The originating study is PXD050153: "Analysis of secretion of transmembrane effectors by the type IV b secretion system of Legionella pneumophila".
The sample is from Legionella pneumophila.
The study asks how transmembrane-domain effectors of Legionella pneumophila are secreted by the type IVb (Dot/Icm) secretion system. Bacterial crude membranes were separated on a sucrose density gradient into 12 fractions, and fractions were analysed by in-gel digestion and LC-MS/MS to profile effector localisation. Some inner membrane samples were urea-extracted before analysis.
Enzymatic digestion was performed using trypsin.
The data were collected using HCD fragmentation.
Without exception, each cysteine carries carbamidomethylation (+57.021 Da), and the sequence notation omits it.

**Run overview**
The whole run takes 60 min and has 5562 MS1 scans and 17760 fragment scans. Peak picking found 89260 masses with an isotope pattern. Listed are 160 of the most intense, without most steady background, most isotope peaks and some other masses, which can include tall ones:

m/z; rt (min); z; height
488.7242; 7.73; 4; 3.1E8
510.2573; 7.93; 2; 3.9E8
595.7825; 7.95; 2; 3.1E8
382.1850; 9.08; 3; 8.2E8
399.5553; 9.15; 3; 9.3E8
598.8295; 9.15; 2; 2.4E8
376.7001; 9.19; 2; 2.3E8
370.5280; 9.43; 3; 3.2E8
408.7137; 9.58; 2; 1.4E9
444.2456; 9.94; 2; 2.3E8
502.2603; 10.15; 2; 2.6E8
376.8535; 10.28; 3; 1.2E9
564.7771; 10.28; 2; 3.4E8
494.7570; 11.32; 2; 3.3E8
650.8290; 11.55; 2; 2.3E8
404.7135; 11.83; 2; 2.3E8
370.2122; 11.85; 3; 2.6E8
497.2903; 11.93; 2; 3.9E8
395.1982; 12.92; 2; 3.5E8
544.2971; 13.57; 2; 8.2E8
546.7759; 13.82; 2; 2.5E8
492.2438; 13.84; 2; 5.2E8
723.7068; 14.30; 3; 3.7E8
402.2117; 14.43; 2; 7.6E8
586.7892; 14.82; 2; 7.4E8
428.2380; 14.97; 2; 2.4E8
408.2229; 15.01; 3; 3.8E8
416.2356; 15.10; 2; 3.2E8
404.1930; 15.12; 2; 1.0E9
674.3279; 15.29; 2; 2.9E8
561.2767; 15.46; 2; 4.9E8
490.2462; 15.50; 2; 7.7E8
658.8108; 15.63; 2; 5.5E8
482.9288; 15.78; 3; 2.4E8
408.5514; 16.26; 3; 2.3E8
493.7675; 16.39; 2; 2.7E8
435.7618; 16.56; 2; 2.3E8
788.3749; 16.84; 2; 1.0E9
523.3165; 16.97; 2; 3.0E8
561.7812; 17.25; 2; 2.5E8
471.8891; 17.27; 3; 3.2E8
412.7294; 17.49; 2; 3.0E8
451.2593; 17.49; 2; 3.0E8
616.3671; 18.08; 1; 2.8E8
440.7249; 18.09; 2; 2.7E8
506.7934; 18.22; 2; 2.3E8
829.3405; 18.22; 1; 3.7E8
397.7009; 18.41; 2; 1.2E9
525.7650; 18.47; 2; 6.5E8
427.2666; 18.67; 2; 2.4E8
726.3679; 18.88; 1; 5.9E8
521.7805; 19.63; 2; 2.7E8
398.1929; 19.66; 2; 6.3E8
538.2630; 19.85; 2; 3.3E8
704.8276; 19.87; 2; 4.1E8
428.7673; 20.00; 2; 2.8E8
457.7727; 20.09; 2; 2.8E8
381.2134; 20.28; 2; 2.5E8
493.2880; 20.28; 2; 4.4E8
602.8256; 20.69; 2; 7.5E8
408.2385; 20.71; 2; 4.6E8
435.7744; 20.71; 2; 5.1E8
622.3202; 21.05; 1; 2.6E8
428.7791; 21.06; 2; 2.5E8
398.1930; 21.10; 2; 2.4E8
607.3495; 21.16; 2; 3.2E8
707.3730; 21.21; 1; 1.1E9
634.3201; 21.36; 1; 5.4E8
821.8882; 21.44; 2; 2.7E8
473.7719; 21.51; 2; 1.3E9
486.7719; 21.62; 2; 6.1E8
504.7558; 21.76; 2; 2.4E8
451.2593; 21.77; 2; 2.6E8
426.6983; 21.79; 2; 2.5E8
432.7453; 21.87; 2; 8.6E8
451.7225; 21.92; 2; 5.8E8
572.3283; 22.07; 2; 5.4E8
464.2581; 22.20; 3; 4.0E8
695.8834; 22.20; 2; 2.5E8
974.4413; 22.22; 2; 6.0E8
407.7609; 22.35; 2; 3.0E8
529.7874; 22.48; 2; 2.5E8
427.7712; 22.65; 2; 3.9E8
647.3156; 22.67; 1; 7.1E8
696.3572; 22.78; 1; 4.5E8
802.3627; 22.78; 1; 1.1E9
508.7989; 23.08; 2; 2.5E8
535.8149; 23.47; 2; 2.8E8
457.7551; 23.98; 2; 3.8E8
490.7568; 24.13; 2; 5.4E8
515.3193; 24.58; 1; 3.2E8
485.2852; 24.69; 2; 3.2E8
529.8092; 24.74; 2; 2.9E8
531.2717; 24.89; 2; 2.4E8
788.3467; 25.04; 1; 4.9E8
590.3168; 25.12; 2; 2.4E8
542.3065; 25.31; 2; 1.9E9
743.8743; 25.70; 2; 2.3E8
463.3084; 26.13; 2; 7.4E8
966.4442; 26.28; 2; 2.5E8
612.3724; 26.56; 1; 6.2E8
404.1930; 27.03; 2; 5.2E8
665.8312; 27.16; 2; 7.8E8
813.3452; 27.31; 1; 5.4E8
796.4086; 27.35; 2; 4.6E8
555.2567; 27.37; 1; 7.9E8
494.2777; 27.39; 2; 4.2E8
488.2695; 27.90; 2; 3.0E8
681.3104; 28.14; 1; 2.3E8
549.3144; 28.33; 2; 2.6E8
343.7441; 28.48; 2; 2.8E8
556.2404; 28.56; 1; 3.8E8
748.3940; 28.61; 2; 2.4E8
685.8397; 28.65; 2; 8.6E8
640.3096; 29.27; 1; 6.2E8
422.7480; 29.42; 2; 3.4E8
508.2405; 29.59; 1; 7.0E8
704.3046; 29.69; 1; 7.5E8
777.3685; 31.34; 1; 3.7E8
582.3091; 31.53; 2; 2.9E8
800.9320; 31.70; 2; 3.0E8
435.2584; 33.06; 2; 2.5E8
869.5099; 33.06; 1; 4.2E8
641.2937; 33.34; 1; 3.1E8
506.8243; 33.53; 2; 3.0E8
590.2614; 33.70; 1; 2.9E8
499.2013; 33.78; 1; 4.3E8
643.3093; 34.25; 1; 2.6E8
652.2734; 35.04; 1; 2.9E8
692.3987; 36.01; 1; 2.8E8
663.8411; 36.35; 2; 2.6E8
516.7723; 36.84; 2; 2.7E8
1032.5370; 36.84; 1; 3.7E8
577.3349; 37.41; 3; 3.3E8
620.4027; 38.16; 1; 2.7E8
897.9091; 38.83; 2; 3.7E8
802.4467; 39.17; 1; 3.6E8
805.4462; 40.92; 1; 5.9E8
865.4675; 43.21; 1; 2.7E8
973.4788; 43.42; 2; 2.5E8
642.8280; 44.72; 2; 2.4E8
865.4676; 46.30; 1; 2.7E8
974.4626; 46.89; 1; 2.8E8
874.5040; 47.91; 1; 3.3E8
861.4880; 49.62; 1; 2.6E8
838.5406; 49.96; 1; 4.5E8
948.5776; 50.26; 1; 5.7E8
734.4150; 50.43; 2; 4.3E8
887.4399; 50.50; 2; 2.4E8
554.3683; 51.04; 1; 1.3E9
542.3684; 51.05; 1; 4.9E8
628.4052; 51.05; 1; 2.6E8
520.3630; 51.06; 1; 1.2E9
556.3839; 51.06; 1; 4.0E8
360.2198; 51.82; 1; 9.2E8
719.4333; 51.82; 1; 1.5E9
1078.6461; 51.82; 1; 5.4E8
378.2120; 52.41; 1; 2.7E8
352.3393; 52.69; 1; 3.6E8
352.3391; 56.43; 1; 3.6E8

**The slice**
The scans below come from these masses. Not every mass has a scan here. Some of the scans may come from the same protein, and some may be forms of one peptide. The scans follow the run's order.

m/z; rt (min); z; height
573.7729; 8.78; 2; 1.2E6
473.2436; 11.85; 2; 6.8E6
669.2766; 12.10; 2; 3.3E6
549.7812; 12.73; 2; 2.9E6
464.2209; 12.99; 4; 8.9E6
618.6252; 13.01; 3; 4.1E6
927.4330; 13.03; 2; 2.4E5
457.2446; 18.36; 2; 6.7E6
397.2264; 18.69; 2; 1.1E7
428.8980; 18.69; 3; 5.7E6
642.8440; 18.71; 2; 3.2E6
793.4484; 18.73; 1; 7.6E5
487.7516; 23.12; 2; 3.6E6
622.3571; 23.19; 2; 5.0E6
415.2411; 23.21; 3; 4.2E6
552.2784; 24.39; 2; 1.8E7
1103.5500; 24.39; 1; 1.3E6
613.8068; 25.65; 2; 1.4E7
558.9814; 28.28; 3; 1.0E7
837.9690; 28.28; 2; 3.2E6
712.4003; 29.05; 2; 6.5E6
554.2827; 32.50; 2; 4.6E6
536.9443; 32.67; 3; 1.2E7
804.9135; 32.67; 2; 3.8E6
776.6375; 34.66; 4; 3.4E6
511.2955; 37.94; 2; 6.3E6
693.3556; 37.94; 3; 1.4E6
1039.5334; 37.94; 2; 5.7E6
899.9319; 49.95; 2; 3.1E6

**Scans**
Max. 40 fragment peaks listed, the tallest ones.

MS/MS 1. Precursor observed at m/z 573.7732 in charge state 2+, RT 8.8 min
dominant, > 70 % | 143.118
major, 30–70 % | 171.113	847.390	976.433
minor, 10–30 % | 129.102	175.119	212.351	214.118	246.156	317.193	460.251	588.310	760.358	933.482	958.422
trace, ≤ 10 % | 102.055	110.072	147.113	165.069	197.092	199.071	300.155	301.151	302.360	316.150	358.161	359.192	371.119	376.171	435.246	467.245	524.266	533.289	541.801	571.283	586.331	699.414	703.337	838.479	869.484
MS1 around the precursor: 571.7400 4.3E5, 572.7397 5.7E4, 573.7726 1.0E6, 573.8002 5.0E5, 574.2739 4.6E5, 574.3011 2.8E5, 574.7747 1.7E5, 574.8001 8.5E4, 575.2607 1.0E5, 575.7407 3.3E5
Candidate peptides:
- AVESGDQE(me)AAR 0.90
Peak labels:
ion	m/z
y1	175.119
y2	246.156
y3	317.193
y4	460.251
y5	588.310
y6	703.337
y7	760.358
y8	847.390
y9	976.433
b2	171.113
b3	300.155
y5-17	571.283
y9-18	958.422
a2	143.118
internal VES	316.150
imm. E	102.055

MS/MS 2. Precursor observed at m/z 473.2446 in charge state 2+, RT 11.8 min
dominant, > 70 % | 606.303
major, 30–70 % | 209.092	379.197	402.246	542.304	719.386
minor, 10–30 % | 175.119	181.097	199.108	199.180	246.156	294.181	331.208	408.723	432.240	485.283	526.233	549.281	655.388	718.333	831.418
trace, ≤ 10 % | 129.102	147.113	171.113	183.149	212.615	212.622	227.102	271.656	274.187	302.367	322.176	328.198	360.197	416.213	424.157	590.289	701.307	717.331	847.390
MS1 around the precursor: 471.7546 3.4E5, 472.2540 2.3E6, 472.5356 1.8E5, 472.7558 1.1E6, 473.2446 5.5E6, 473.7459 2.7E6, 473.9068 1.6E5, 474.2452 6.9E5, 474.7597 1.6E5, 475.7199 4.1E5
Candidate peptides:
- EPIGM(ox)AGVR 0.99
Peak labels:
ion	m/z
y1	175.119
y2	274.187
y3	331.208
y4	402.246
y5	549.281
y6	606.303
y7	719.386
y7(2+)	360.197
y8(2+)	408.723
b2	227.102
y5-64	485.283
y6-64	542.304
y7-64	655.388
y7-64(2+)	328.198
b2-18	209.092
b3-18	322.176
b4-18	379.197
b5-18	526.233
a2	199.108
internal IG	171.113

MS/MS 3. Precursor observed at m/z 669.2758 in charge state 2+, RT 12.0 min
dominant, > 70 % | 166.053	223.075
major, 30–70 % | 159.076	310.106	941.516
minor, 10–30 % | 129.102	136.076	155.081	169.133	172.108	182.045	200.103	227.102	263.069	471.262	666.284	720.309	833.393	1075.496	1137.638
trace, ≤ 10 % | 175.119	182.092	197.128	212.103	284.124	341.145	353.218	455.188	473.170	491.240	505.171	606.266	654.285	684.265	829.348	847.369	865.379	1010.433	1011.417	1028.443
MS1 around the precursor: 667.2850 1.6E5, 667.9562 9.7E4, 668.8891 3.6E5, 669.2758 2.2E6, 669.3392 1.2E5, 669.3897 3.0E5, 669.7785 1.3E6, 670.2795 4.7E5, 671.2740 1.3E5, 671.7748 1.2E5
Candidate peptides:
- QAPEGGGGPNYSGM(ox) 0.90
Peak labels:
ion	m/z
y1	166.053
y2	223.075
y3	310.106
y4	473.170
y6	684.265
b2	200.103
b8	654.285
b10	865.379
b11	1028.443
y2-64	159.076
b2-18	182.092
b10-18	847.369
b11-18	1010.433
b11-17	1011.417
a2	172.108
internal GP	155.081
internal PN	212.103
internal PE	227.102
internal PEG	284.124
internal PEGG	341.145
internal PEGGGG	455.188
imm. Y	136.076

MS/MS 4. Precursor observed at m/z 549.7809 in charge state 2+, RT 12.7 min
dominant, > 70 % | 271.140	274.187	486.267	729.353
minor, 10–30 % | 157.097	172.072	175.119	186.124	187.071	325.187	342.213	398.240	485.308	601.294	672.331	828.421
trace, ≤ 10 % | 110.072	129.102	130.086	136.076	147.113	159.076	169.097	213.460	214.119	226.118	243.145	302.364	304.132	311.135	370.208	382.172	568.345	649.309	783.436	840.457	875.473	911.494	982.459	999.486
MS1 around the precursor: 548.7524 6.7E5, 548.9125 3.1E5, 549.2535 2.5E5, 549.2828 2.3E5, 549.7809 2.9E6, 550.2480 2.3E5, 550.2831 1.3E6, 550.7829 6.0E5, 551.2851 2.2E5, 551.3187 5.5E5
Candidate peptides:
- VGNVGADPDVR 0.99
Peak labels:
ion	m/z
y1	175.119
y2	274.187
y4	486.267
y5	601.294
y6	672.331
y7	729.353
y8	828.421
y10	999.486
b2	157.097
b3	271.140
b4	370.208
y10-17	982.459
a2	129.102
a3	243.145
a4	342.213
internal AD-28	159.076
internal GN	172.072
internal NV-28	186.124
internal AD	187.071
internal NV	214.119

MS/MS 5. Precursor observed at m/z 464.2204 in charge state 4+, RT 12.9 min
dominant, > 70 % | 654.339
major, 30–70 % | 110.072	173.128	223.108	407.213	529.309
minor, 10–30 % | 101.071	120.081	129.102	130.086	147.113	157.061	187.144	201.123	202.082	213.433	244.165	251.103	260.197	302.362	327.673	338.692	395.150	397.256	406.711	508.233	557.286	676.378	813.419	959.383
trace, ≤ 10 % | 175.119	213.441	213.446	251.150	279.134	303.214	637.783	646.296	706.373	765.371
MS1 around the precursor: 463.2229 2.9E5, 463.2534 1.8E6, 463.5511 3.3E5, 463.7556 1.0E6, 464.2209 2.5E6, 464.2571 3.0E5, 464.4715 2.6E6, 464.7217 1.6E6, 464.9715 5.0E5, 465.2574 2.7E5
Candidate peptides:
- LSNTFHEENQPCHLK 0.99
Peak labels:
ion	m/z
y1	147.113
y2	260.197
y3	397.256
y4	557.286
y5	654.339
y5(2+)	327.673
y10(2+)	646.296
b2	201.123
y1-18	129.102
y1-17	130.086
y6-17	765.371
y10-17(2+)	637.783
a2	173.128
internal SN	202.082
internal HL	251.150
internal PCH	395.150
internal PCHL	508.233
imm. Q	101.071
imm. H	110.072
imm. F	120.081

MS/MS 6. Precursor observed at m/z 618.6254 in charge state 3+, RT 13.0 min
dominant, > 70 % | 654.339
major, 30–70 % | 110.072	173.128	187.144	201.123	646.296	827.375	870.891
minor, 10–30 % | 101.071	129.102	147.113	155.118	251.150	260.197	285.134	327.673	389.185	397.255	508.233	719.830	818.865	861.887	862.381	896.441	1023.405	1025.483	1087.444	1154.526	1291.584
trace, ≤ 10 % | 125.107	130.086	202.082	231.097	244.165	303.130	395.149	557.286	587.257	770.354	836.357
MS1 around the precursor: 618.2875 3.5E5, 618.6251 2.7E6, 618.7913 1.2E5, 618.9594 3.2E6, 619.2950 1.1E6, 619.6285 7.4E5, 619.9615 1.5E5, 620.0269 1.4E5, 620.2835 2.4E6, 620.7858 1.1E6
Same neutral mass as scan 5, in a different charge state and at about the same time. Recurring here: that scan's b2, y1, y2, y3, y4, y5, y5(2+) and y10(2+).
Candidate peptides:
- LSNTFHEENQPCHLK 0.99
Peak labels:
ion	m/z
y1	147.113
y2	260.197
y3	397.255
y4	557.286
y5	654.339
y5(2+)	327.673
y7	896.441
y8	1025.483
y9	1154.526
y10	1291.584
y10(2+)	646.296
y11(2+)	719.830
y12(2+)	770.354
y13(2+)	827.375
y14(2+)	870.891
b2	201.123
y1-18	129.102
y1-17	130.086
y13-17(2+)	818.865
y14-18(2+)	861.887
y14-17(2+)	862.381
a2	173.128
internal SN	202.082
internal HL	251.150
internal FH	285.134
internal SNT	303.130
internal PCH	395.149
internal PCHL	508.233
imm. Q	101.071
imm. H	110.072

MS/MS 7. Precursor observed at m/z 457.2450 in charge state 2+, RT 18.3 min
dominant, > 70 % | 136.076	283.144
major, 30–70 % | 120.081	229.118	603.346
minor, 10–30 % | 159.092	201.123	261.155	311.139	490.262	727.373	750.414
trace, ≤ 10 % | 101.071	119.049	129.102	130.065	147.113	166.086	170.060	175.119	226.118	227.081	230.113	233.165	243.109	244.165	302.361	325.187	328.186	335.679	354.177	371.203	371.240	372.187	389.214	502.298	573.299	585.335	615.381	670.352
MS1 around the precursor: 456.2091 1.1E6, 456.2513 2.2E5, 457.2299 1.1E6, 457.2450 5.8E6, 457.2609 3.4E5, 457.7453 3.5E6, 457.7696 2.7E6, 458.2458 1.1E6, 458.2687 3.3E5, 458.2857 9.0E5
Candidate peptides:
- YFLTQNK 0.99
Peak labels:
ion	m/z
y1	147.113
y2	261.155
y3	389.214
y4	490.262
y5	603.346
y6	750.414
b2	311.139
y1-18	129.102
y3-18	371.203
y3-17	372.187
y5-18	585.335
a2	283.144
internal TQ	230.113
internal QN	243.109
imm. Q	101.071
imm. F	120.081
imm. Y	136.076

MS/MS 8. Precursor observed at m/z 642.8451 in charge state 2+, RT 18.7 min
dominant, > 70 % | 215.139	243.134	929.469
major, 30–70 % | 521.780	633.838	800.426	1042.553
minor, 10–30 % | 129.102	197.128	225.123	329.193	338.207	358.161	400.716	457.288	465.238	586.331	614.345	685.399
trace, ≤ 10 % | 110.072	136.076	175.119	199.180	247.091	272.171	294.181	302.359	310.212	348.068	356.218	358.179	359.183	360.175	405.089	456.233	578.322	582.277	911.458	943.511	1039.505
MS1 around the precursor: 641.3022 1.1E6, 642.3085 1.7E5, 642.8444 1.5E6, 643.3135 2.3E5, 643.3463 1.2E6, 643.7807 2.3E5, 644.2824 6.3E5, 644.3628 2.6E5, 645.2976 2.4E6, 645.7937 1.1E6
Candidate peptides:
- EIIEDVEKGPR 0.99
Peak labels:
ion	m/z
y1	175.119
y2	272.171
y3	329.193
y4	457.288
y5	586.331
y6	685.399
y7	800.426
y7(2+)	400.716
y8	929.469
y8(2+)	465.238
y9	1042.553
y9(2+)	521.780
y10(2+)	578.322
b2	243.134
b3	356.218
y8-18	911.458
y8-18(2+)	456.233
b2-18	225.123
b3-18	338.207
b5-18	582.277
a2	215.139
p-18(2+)	633.838
internal IED	358.161

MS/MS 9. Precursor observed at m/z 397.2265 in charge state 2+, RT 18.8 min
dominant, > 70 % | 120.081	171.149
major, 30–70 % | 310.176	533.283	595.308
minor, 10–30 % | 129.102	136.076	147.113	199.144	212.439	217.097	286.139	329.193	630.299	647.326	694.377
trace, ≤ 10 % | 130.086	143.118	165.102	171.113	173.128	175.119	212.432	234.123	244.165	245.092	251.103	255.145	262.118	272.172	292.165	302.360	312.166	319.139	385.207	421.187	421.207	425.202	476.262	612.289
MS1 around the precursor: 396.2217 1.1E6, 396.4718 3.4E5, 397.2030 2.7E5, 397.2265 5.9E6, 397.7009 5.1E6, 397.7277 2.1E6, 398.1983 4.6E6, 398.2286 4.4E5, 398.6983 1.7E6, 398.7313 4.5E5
Candidate peptides:
- VVGLDYK 0.99
Peak labels:
ion	m/z
y1	147.113
y2	310.176
y3	425.202
y5	595.308
y6	694.377
b2	199.144
y1-18	129.102
y1-17	130.086
y2-18	292.165
a2	171.149
internal GLD	286.139
internal VGLD	385.207
imm. Y	136.076

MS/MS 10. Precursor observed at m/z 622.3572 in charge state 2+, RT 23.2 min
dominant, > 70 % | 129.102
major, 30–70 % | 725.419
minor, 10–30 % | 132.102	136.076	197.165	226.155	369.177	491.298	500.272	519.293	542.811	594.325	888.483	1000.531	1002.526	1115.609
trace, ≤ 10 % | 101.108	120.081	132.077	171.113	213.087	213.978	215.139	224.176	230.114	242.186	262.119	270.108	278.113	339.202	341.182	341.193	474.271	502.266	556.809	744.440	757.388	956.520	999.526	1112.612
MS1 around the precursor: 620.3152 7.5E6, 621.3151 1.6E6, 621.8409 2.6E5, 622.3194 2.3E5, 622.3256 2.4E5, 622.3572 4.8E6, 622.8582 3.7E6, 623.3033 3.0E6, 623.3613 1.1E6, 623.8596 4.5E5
Candidate peptides:
- KINYPKPDGVL 0.99
Peak labels:
ion	m/z
y1	132.102
y5	500.272
y7	725.419
y8	888.483
y9	1002.526
y10	1115.609
b2	242.186
b4	519.293
b6	744.440
b8	956.520
b10	1112.612
b10(2+)	556.809
b2-18	224.176
b3-17	339.202
b4-17	502.266
a1	101.108
a4	491.298
internal PDG	270.108
internal KPD	341.182
internal PDGV	369.177
internal PKPDGV	594.325
imm. Y	136.076

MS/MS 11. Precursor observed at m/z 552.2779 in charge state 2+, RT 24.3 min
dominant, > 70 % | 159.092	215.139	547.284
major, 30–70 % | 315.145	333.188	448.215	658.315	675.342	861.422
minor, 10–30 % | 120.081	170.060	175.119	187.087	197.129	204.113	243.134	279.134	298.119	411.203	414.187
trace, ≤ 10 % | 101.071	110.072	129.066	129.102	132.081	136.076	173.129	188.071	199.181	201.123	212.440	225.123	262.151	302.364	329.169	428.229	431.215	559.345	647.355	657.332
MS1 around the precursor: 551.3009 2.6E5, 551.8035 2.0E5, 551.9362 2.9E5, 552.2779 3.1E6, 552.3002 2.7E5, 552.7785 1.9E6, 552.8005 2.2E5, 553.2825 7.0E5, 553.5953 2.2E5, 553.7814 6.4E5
Candidate peptides:
- EIWQVDASR 0.99
Peak labels:
ion	m/z
y1	175.119
y2	262.151
y3	333.188
y4	448.215
y5	547.284
y6	675.342
y7	861.422
y7(2+)	431.215
b2	243.134
y6-18	657.332
y6-17	658.315
y6-18(2+)	329.169
b2-18	225.123
b3-18	411.203
a2	215.139
internal WQ	315.145
internal IWQ	428.229
imm. Q	101.071
imm. W	159.092

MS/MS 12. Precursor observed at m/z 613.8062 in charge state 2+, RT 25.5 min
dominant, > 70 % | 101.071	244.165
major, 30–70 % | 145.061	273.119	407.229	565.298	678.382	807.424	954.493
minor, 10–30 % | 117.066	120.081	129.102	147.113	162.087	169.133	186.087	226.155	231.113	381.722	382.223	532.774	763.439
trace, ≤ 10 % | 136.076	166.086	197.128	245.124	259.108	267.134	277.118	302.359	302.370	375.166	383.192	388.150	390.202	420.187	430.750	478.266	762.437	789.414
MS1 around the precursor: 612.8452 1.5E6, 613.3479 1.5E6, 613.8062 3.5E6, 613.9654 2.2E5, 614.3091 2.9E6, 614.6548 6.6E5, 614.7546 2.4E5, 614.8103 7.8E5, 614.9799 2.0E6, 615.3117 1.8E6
Candidate peptides:
- SGQFELSAYPK 0.99
Peak labels:
ion	m/z
y1	147.113
y2	244.165
y3	407.229
y4	478.266
y5	565.298
y6	678.382
y7	807.424
y8	954.493
b2	145.061
b3	273.119
b4	420.187
y1-18	129.102
y2-18	226.155
y3-17	390.202
y7-18	789.414
y9-18(2+)	532.774
a2	117.066
a3	245.124
internal GQ	186.087
internal FE-18	259.108
internal FE	277.118
imm. Q	101.071
imm. F	120.081
imm. Y	136.076

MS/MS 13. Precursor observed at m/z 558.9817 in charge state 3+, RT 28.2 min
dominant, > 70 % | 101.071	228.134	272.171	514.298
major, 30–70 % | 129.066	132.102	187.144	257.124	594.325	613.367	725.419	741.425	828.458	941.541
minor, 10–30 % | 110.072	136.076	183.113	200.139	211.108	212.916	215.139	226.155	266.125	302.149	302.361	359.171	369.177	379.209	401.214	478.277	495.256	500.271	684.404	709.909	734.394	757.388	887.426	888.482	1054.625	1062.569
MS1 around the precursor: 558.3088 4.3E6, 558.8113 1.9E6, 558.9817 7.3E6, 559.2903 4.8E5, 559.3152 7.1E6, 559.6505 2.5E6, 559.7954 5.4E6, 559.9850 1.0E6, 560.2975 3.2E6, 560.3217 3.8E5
Candidate peptides:
- GAQVGAHILSGAVLEPR 0.99
Peak labels:
ion	m/z
y2	272.171
y3	401.214
y4	514.298
y5	613.367
y6	684.404
y7	741.425
y8	828.458
y9	941.541
y10	1054.625
y14(2+)	709.909
b2	129.066
b3	257.124
b8	734.394
b12	1062.569
a2	101.071
internal QV-28	200.139
internal QV	228.134
internal GAH	266.125
internal GAHI	379.209
imm. H	110.072

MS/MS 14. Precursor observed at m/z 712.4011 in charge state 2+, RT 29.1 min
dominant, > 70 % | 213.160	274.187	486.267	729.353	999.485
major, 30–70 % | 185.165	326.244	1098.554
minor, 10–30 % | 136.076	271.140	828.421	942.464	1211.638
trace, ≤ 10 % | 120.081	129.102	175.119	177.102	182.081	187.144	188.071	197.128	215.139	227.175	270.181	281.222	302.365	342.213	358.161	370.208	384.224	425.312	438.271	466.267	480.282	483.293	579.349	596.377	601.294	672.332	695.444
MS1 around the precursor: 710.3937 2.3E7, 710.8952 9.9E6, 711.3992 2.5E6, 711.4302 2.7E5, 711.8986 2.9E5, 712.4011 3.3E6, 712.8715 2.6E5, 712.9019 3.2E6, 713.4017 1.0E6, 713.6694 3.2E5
Compared with scan 4, this peptide measures about 325.24 Da heavier. Shared peaks include scan 4's y1, y2, y4, y5, y6, y7, y8 and y10. Moved by the same mass: that scan's b3 to 596.377 (b6 here), b4 to 695.444 (b7 here).
Candidate peptides:
- VILVGNVGADPDVR 0.99
Peak labels:
ion	m/z
y1	175.119
y2	274.187
y4	486.267
y5	601.294
y6	672.332
y7	729.353
y8	828.421
y9	942.464
y10	999.485
y11	1098.554
y12	1211.638
b2	213.160
b3	326.244
b4	425.312
b6	596.377
b7	695.444
b6-17	579.349
a2	185.165
internal IL	227.175
internal LVG	270.181
internal VGN	271.140
internal VGNV	370.208
internal LVGN	384.224

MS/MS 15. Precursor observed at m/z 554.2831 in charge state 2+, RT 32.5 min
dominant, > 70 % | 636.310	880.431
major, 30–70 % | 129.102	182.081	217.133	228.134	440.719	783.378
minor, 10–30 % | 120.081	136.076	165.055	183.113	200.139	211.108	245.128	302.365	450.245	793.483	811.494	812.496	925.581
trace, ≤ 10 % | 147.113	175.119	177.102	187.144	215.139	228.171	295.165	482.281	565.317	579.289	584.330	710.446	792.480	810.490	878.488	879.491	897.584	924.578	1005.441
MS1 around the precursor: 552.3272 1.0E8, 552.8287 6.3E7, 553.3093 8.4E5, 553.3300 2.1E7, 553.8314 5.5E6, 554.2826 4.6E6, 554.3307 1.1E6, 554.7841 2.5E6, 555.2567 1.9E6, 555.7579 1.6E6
Candidate peptides:
- LNPFGEFQR 0.99
Peak labels:
ion	m/z
y1	175.119
y3	450.245
y4	579.289
y5	636.310
y6	783.378
y7	880.431
y7(2+)	440.719
b2	228.134
b2-17	211.108
a2	200.139
internal PF-28	217.133
internal PF	245.128
imm. F	120.081

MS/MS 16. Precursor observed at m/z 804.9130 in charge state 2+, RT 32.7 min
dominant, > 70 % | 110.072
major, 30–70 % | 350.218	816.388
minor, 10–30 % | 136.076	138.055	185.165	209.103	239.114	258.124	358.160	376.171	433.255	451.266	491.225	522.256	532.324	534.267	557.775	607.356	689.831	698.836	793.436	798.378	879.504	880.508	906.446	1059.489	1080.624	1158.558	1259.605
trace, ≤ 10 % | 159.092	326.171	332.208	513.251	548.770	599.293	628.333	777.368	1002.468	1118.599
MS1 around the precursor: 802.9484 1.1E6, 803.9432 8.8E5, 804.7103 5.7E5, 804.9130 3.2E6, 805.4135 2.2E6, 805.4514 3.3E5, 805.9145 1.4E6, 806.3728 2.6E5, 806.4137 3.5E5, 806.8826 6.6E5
Candidate peptides:
- VIHTVGWPLDHATY 0.99
Peak labels:
ion	m/z
y4	491.225
y7	816.388
y8	1002.468
y9	1059.489
y10	1158.558
y11	1259.605
y12(2+)	698.836
b3	350.218
b4	451.266
b6	607.356
b7	793.436
b10	1118.599
b11(2+)	628.333
y7-18	798.378
y12-18(2+)	689.831
b3-18	332.208
b4-18	433.255
b5-18	532.324
a2	185.165
internal HA	209.103
internal HT	239.114
internal PLD	326.171
internal PLDHA	534.267
imm. H	110.072
imm. Y	136.076
imm. W	159.092

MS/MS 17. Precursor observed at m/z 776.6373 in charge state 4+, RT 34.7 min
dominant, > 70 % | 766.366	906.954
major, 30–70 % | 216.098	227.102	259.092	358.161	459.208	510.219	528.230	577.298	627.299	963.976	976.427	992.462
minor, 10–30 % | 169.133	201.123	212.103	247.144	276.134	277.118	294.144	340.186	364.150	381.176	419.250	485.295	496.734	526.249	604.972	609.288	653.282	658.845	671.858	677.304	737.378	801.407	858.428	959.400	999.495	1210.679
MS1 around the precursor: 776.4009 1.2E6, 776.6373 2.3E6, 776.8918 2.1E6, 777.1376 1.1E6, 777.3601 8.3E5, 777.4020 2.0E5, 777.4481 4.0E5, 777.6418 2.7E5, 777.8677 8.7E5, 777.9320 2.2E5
Candidate peptides:
- VNHACALPELANPNQMLEVTSVNDRPGR with an M+1 precursor 0.90
Peak labels:
ion	m/z
y4	485.295
y12(2+)	671.858
y13(2+)	737.378
y14(2+)	801.407
y15(2+)	858.428
y16(2+)	906.954
y16(3+)	604.972
y17(2+)	963.976
y18(2+)	999.495
b6	653.282
b7	766.366
b9	992.462
b9(2+)	496.734
internal LPE	340.186

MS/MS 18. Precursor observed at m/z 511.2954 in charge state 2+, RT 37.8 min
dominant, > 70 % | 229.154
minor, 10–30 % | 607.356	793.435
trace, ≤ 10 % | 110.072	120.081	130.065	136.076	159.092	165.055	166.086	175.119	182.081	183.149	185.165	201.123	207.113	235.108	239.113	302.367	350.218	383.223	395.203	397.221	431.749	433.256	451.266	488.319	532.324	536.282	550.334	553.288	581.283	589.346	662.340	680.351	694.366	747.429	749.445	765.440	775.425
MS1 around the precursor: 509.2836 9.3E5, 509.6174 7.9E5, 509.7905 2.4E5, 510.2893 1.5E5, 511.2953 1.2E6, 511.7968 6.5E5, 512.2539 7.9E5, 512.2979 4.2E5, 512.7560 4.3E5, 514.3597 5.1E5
Relative to scan 16, this peptide measures about 587.24 Da lighter. Shared peaks include scan 16's b3, b4, b6 and b7. Shifted by that mass: scan 16's y7 to 229.154 (y2 here).
Candidate peptides:
- VIHTVGWPL 0.99
Peak labels:
ion	m/z
y2	229.154
b3	350.218
b4	451.266
b5	550.334
b6	607.356
b7	793.435
b7(2+)	397.221
b4-18	433.256
b5-18	532.324
b6-18	589.346
b7-18	775.425
a2	185.165
a7	765.440
internal TV	201.123
internal HT	239.113
internal HTVG	395.203
imm. H	110.072
imm. W	159.092

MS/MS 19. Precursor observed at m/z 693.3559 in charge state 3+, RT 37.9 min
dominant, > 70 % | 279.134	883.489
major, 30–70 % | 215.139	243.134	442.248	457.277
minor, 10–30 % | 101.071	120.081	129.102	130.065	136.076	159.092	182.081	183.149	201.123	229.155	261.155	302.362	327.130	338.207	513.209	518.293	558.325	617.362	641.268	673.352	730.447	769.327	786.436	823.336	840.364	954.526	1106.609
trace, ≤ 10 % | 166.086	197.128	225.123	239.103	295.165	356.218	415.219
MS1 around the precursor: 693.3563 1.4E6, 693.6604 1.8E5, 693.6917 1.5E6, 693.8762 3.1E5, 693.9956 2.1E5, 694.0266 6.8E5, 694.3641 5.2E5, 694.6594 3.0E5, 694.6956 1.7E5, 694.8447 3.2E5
Candidate peptides:
- ELLPDNWQQAPLDTPVNK 0.99
Peak labels:
ion	m/z
y2	261.155
y4	457.277
y5	558.325
y6	673.352
y7	786.436
y8	883.489
y8(2+)	442.248
y9	954.526
b2	243.134
b3	356.218
y1-18	129.102
b2-18	225.123
b3-18	338.207
a2	215.139
internal PV	197.128
internal PDN	327.130
internal PDNW	513.209
internal PDNWQ	641.268
internal PDNWQQ	769.327
imm. Q	101.071
imm. W	159.092

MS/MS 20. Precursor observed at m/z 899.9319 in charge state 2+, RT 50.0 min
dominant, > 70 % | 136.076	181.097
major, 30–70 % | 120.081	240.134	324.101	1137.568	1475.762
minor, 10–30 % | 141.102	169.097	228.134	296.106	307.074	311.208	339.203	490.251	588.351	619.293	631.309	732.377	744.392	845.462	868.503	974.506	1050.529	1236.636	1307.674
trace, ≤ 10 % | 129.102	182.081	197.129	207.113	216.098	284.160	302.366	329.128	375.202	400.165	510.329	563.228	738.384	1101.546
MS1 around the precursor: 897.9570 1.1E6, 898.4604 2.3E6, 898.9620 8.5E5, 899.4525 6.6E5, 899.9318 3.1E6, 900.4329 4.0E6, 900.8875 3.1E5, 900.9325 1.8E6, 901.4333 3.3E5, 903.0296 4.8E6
Candidate peptides:
- YCPAAVYEIIEDVEK 0.99
Peak labels:
ion	m/z
y4	490.251
y5	619.293
y6	732.377
y7	845.462
y8	974.506
y9	1137.568
y10	1236.636
y11	1307.674
y13	1475.762
y13(2+)	738.384
b2	324.101
b5	563.228
y1-18	129.102
a2	296.106
internal PA-28	141.102
internal PA	169.097
internal PAA	240.134
internal CPA	329.128
internal PAAV	339.203
internal CPAA	400.165
internal PAAVYE	631.309
imm. Y	136.076

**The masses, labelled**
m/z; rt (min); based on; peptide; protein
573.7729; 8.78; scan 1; AVESGDQE(me)AAR; rpsT
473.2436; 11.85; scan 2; EPIGM(ox)AGVR; ftsA
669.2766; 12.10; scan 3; QAPEGGGGPNYSGM(ox); Electron transfer flavoprotein-ubiquinone oxidoreductase (A0AAN5SZP2)
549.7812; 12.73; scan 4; VGNVGADPDVR; ssb
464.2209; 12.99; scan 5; LSNTFHEENQPCHLK; Electron transfer flavoprotein-ubiquinone oxidoreductase (A0AAN5SZP2)
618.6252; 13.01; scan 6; LSNTFHEENQPCHLK; Electron transfer flavoprotein-ubiquinone oxidoreductase (A0AAN5SZP2)
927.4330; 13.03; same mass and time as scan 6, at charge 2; LSNTFHEENQPCHLK; Electron transfer flavoprotein-ubiquinone oxidoreductase (A0AAN5SZP2)
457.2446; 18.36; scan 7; YFLTQNK; Electron transfer flavoprotein-ubiquinone oxidoreductase (A0AAN5SZP2)
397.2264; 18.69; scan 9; VVGLDYK; Electron transfer flavoprotein-ubiquinone oxidoreductase (A0AAN5SZP2)
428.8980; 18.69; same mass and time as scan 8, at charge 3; EIIEDVEKGPR; Electron transfer flavoprotein-ubiquinone oxidoreductase (A0AAN5SZP2)
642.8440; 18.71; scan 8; EIIEDVEKGPR; Electron transfer flavoprotein-ubiquinone oxidoreductase (A0AAN5SZP2)
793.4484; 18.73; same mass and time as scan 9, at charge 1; VVGLDYK; Electron transfer flavoprotein-ubiquinone oxidoreductase (A0AAN5SZP2)
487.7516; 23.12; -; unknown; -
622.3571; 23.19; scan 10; KINYPKPDGVL; Electron transfer flavoprotein-ubiquinone oxidoreductase (A0AAN5SZP2)
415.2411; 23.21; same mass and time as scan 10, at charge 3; KINYPKPDGVL; Electron transfer flavoprotein-ubiquinone oxidoreductase (A0AAN5SZP2)
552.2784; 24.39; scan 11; EIWQVDASR; Electron transfer flavoprotein-ubiquinone oxidoreductase (A0AAN5SZP2)
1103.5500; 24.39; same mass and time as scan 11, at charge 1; EIWQVDASR; Electron transfer flavoprotein-ubiquinone oxidoreductase (A0AAN5SZP2)
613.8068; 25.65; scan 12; SGQFELSAYPK; Electron transfer flavoprotein-ubiquinone oxidoreductase (A0AAN5SZP2)
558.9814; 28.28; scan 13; GAQVGAHILSGAVLEPR; Electron transfer flavoprotein-ubiquinone oxidoreductase (A0AAN5SZP2)
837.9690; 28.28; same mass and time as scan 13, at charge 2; GAQVGAHILSGAVLEPR; Electron transfer flavoprotein-ubiquinone oxidoreductase (A0AAN5SZP2)
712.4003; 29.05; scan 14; VILVGNVGADPDVR; ssb
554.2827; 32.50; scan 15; LNPFGEFQR; Electron transfer flavoprotein-ubiquinone oxidoreductase (A0AAN5SZP2)
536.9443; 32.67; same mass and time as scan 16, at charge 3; VIHTVGWPLDHATY; Electron transfer flavoprotein-ubiquinone oxidoreductase (A0AAN5SZP2)
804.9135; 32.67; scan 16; VIHTVGWPLDHATY; Electron transfer flavoprotein-ubiquinone oxidoreductase (A0AAN5SZP2)
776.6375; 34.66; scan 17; VNHACALPELANPNQMLEVTSVNDRPGR with an M+1 precursor; ftsA
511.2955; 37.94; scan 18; VIHTVGWPL; Electron transfer flavoprotein-ubiquinone oxidoreductase (A0AAN5SZP2)
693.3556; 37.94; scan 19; ELLPDNWQQAPLDTPVNK; Electron transfer flavoprotein-ubiquinone oxidoreductase (A0AAN5SZP2)
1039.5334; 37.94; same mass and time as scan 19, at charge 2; ELLPDNWQQAPLDTPVNK; Electron transfer flavoprotein-ubiquinone oxidoreductase (A0AAN5SZP2)
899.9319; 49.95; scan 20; YCPAAVYEIIEDVEK; Electron transfer flavoprotein-ubiquinone oxidoreductase (A0AAN5SZP2)

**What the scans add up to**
- Scans 2 and 17: 2 peptides of Cell division protein FtsA (ftsA, A0AAN5P865). These scans cover residues 145-153 and 259-286 of its 412 residues.
- Scans 3, 5, 6, 7, 8, 9, 10, 11, 12, 13, 15, 16, 18, 19 and 20: 14 peptides of Electron transfer flavoprotein-ubiquinone oxidoreductase (JBJ86_02290, A0AAN5SZP2). These scans cover residues 45-61, 65-82, 86-92, 213-221, 227-240, 258-264, 268-276, 357-367, 431-441, 451-465, 487-504 and 530-543 of its 543 residues.
- Scans 4 and 14: 2 peptides of Single-stranded DNA-binding protein (ssb, A0AAN5TAB0). These scans cover residues 11-24 of its 162 residues.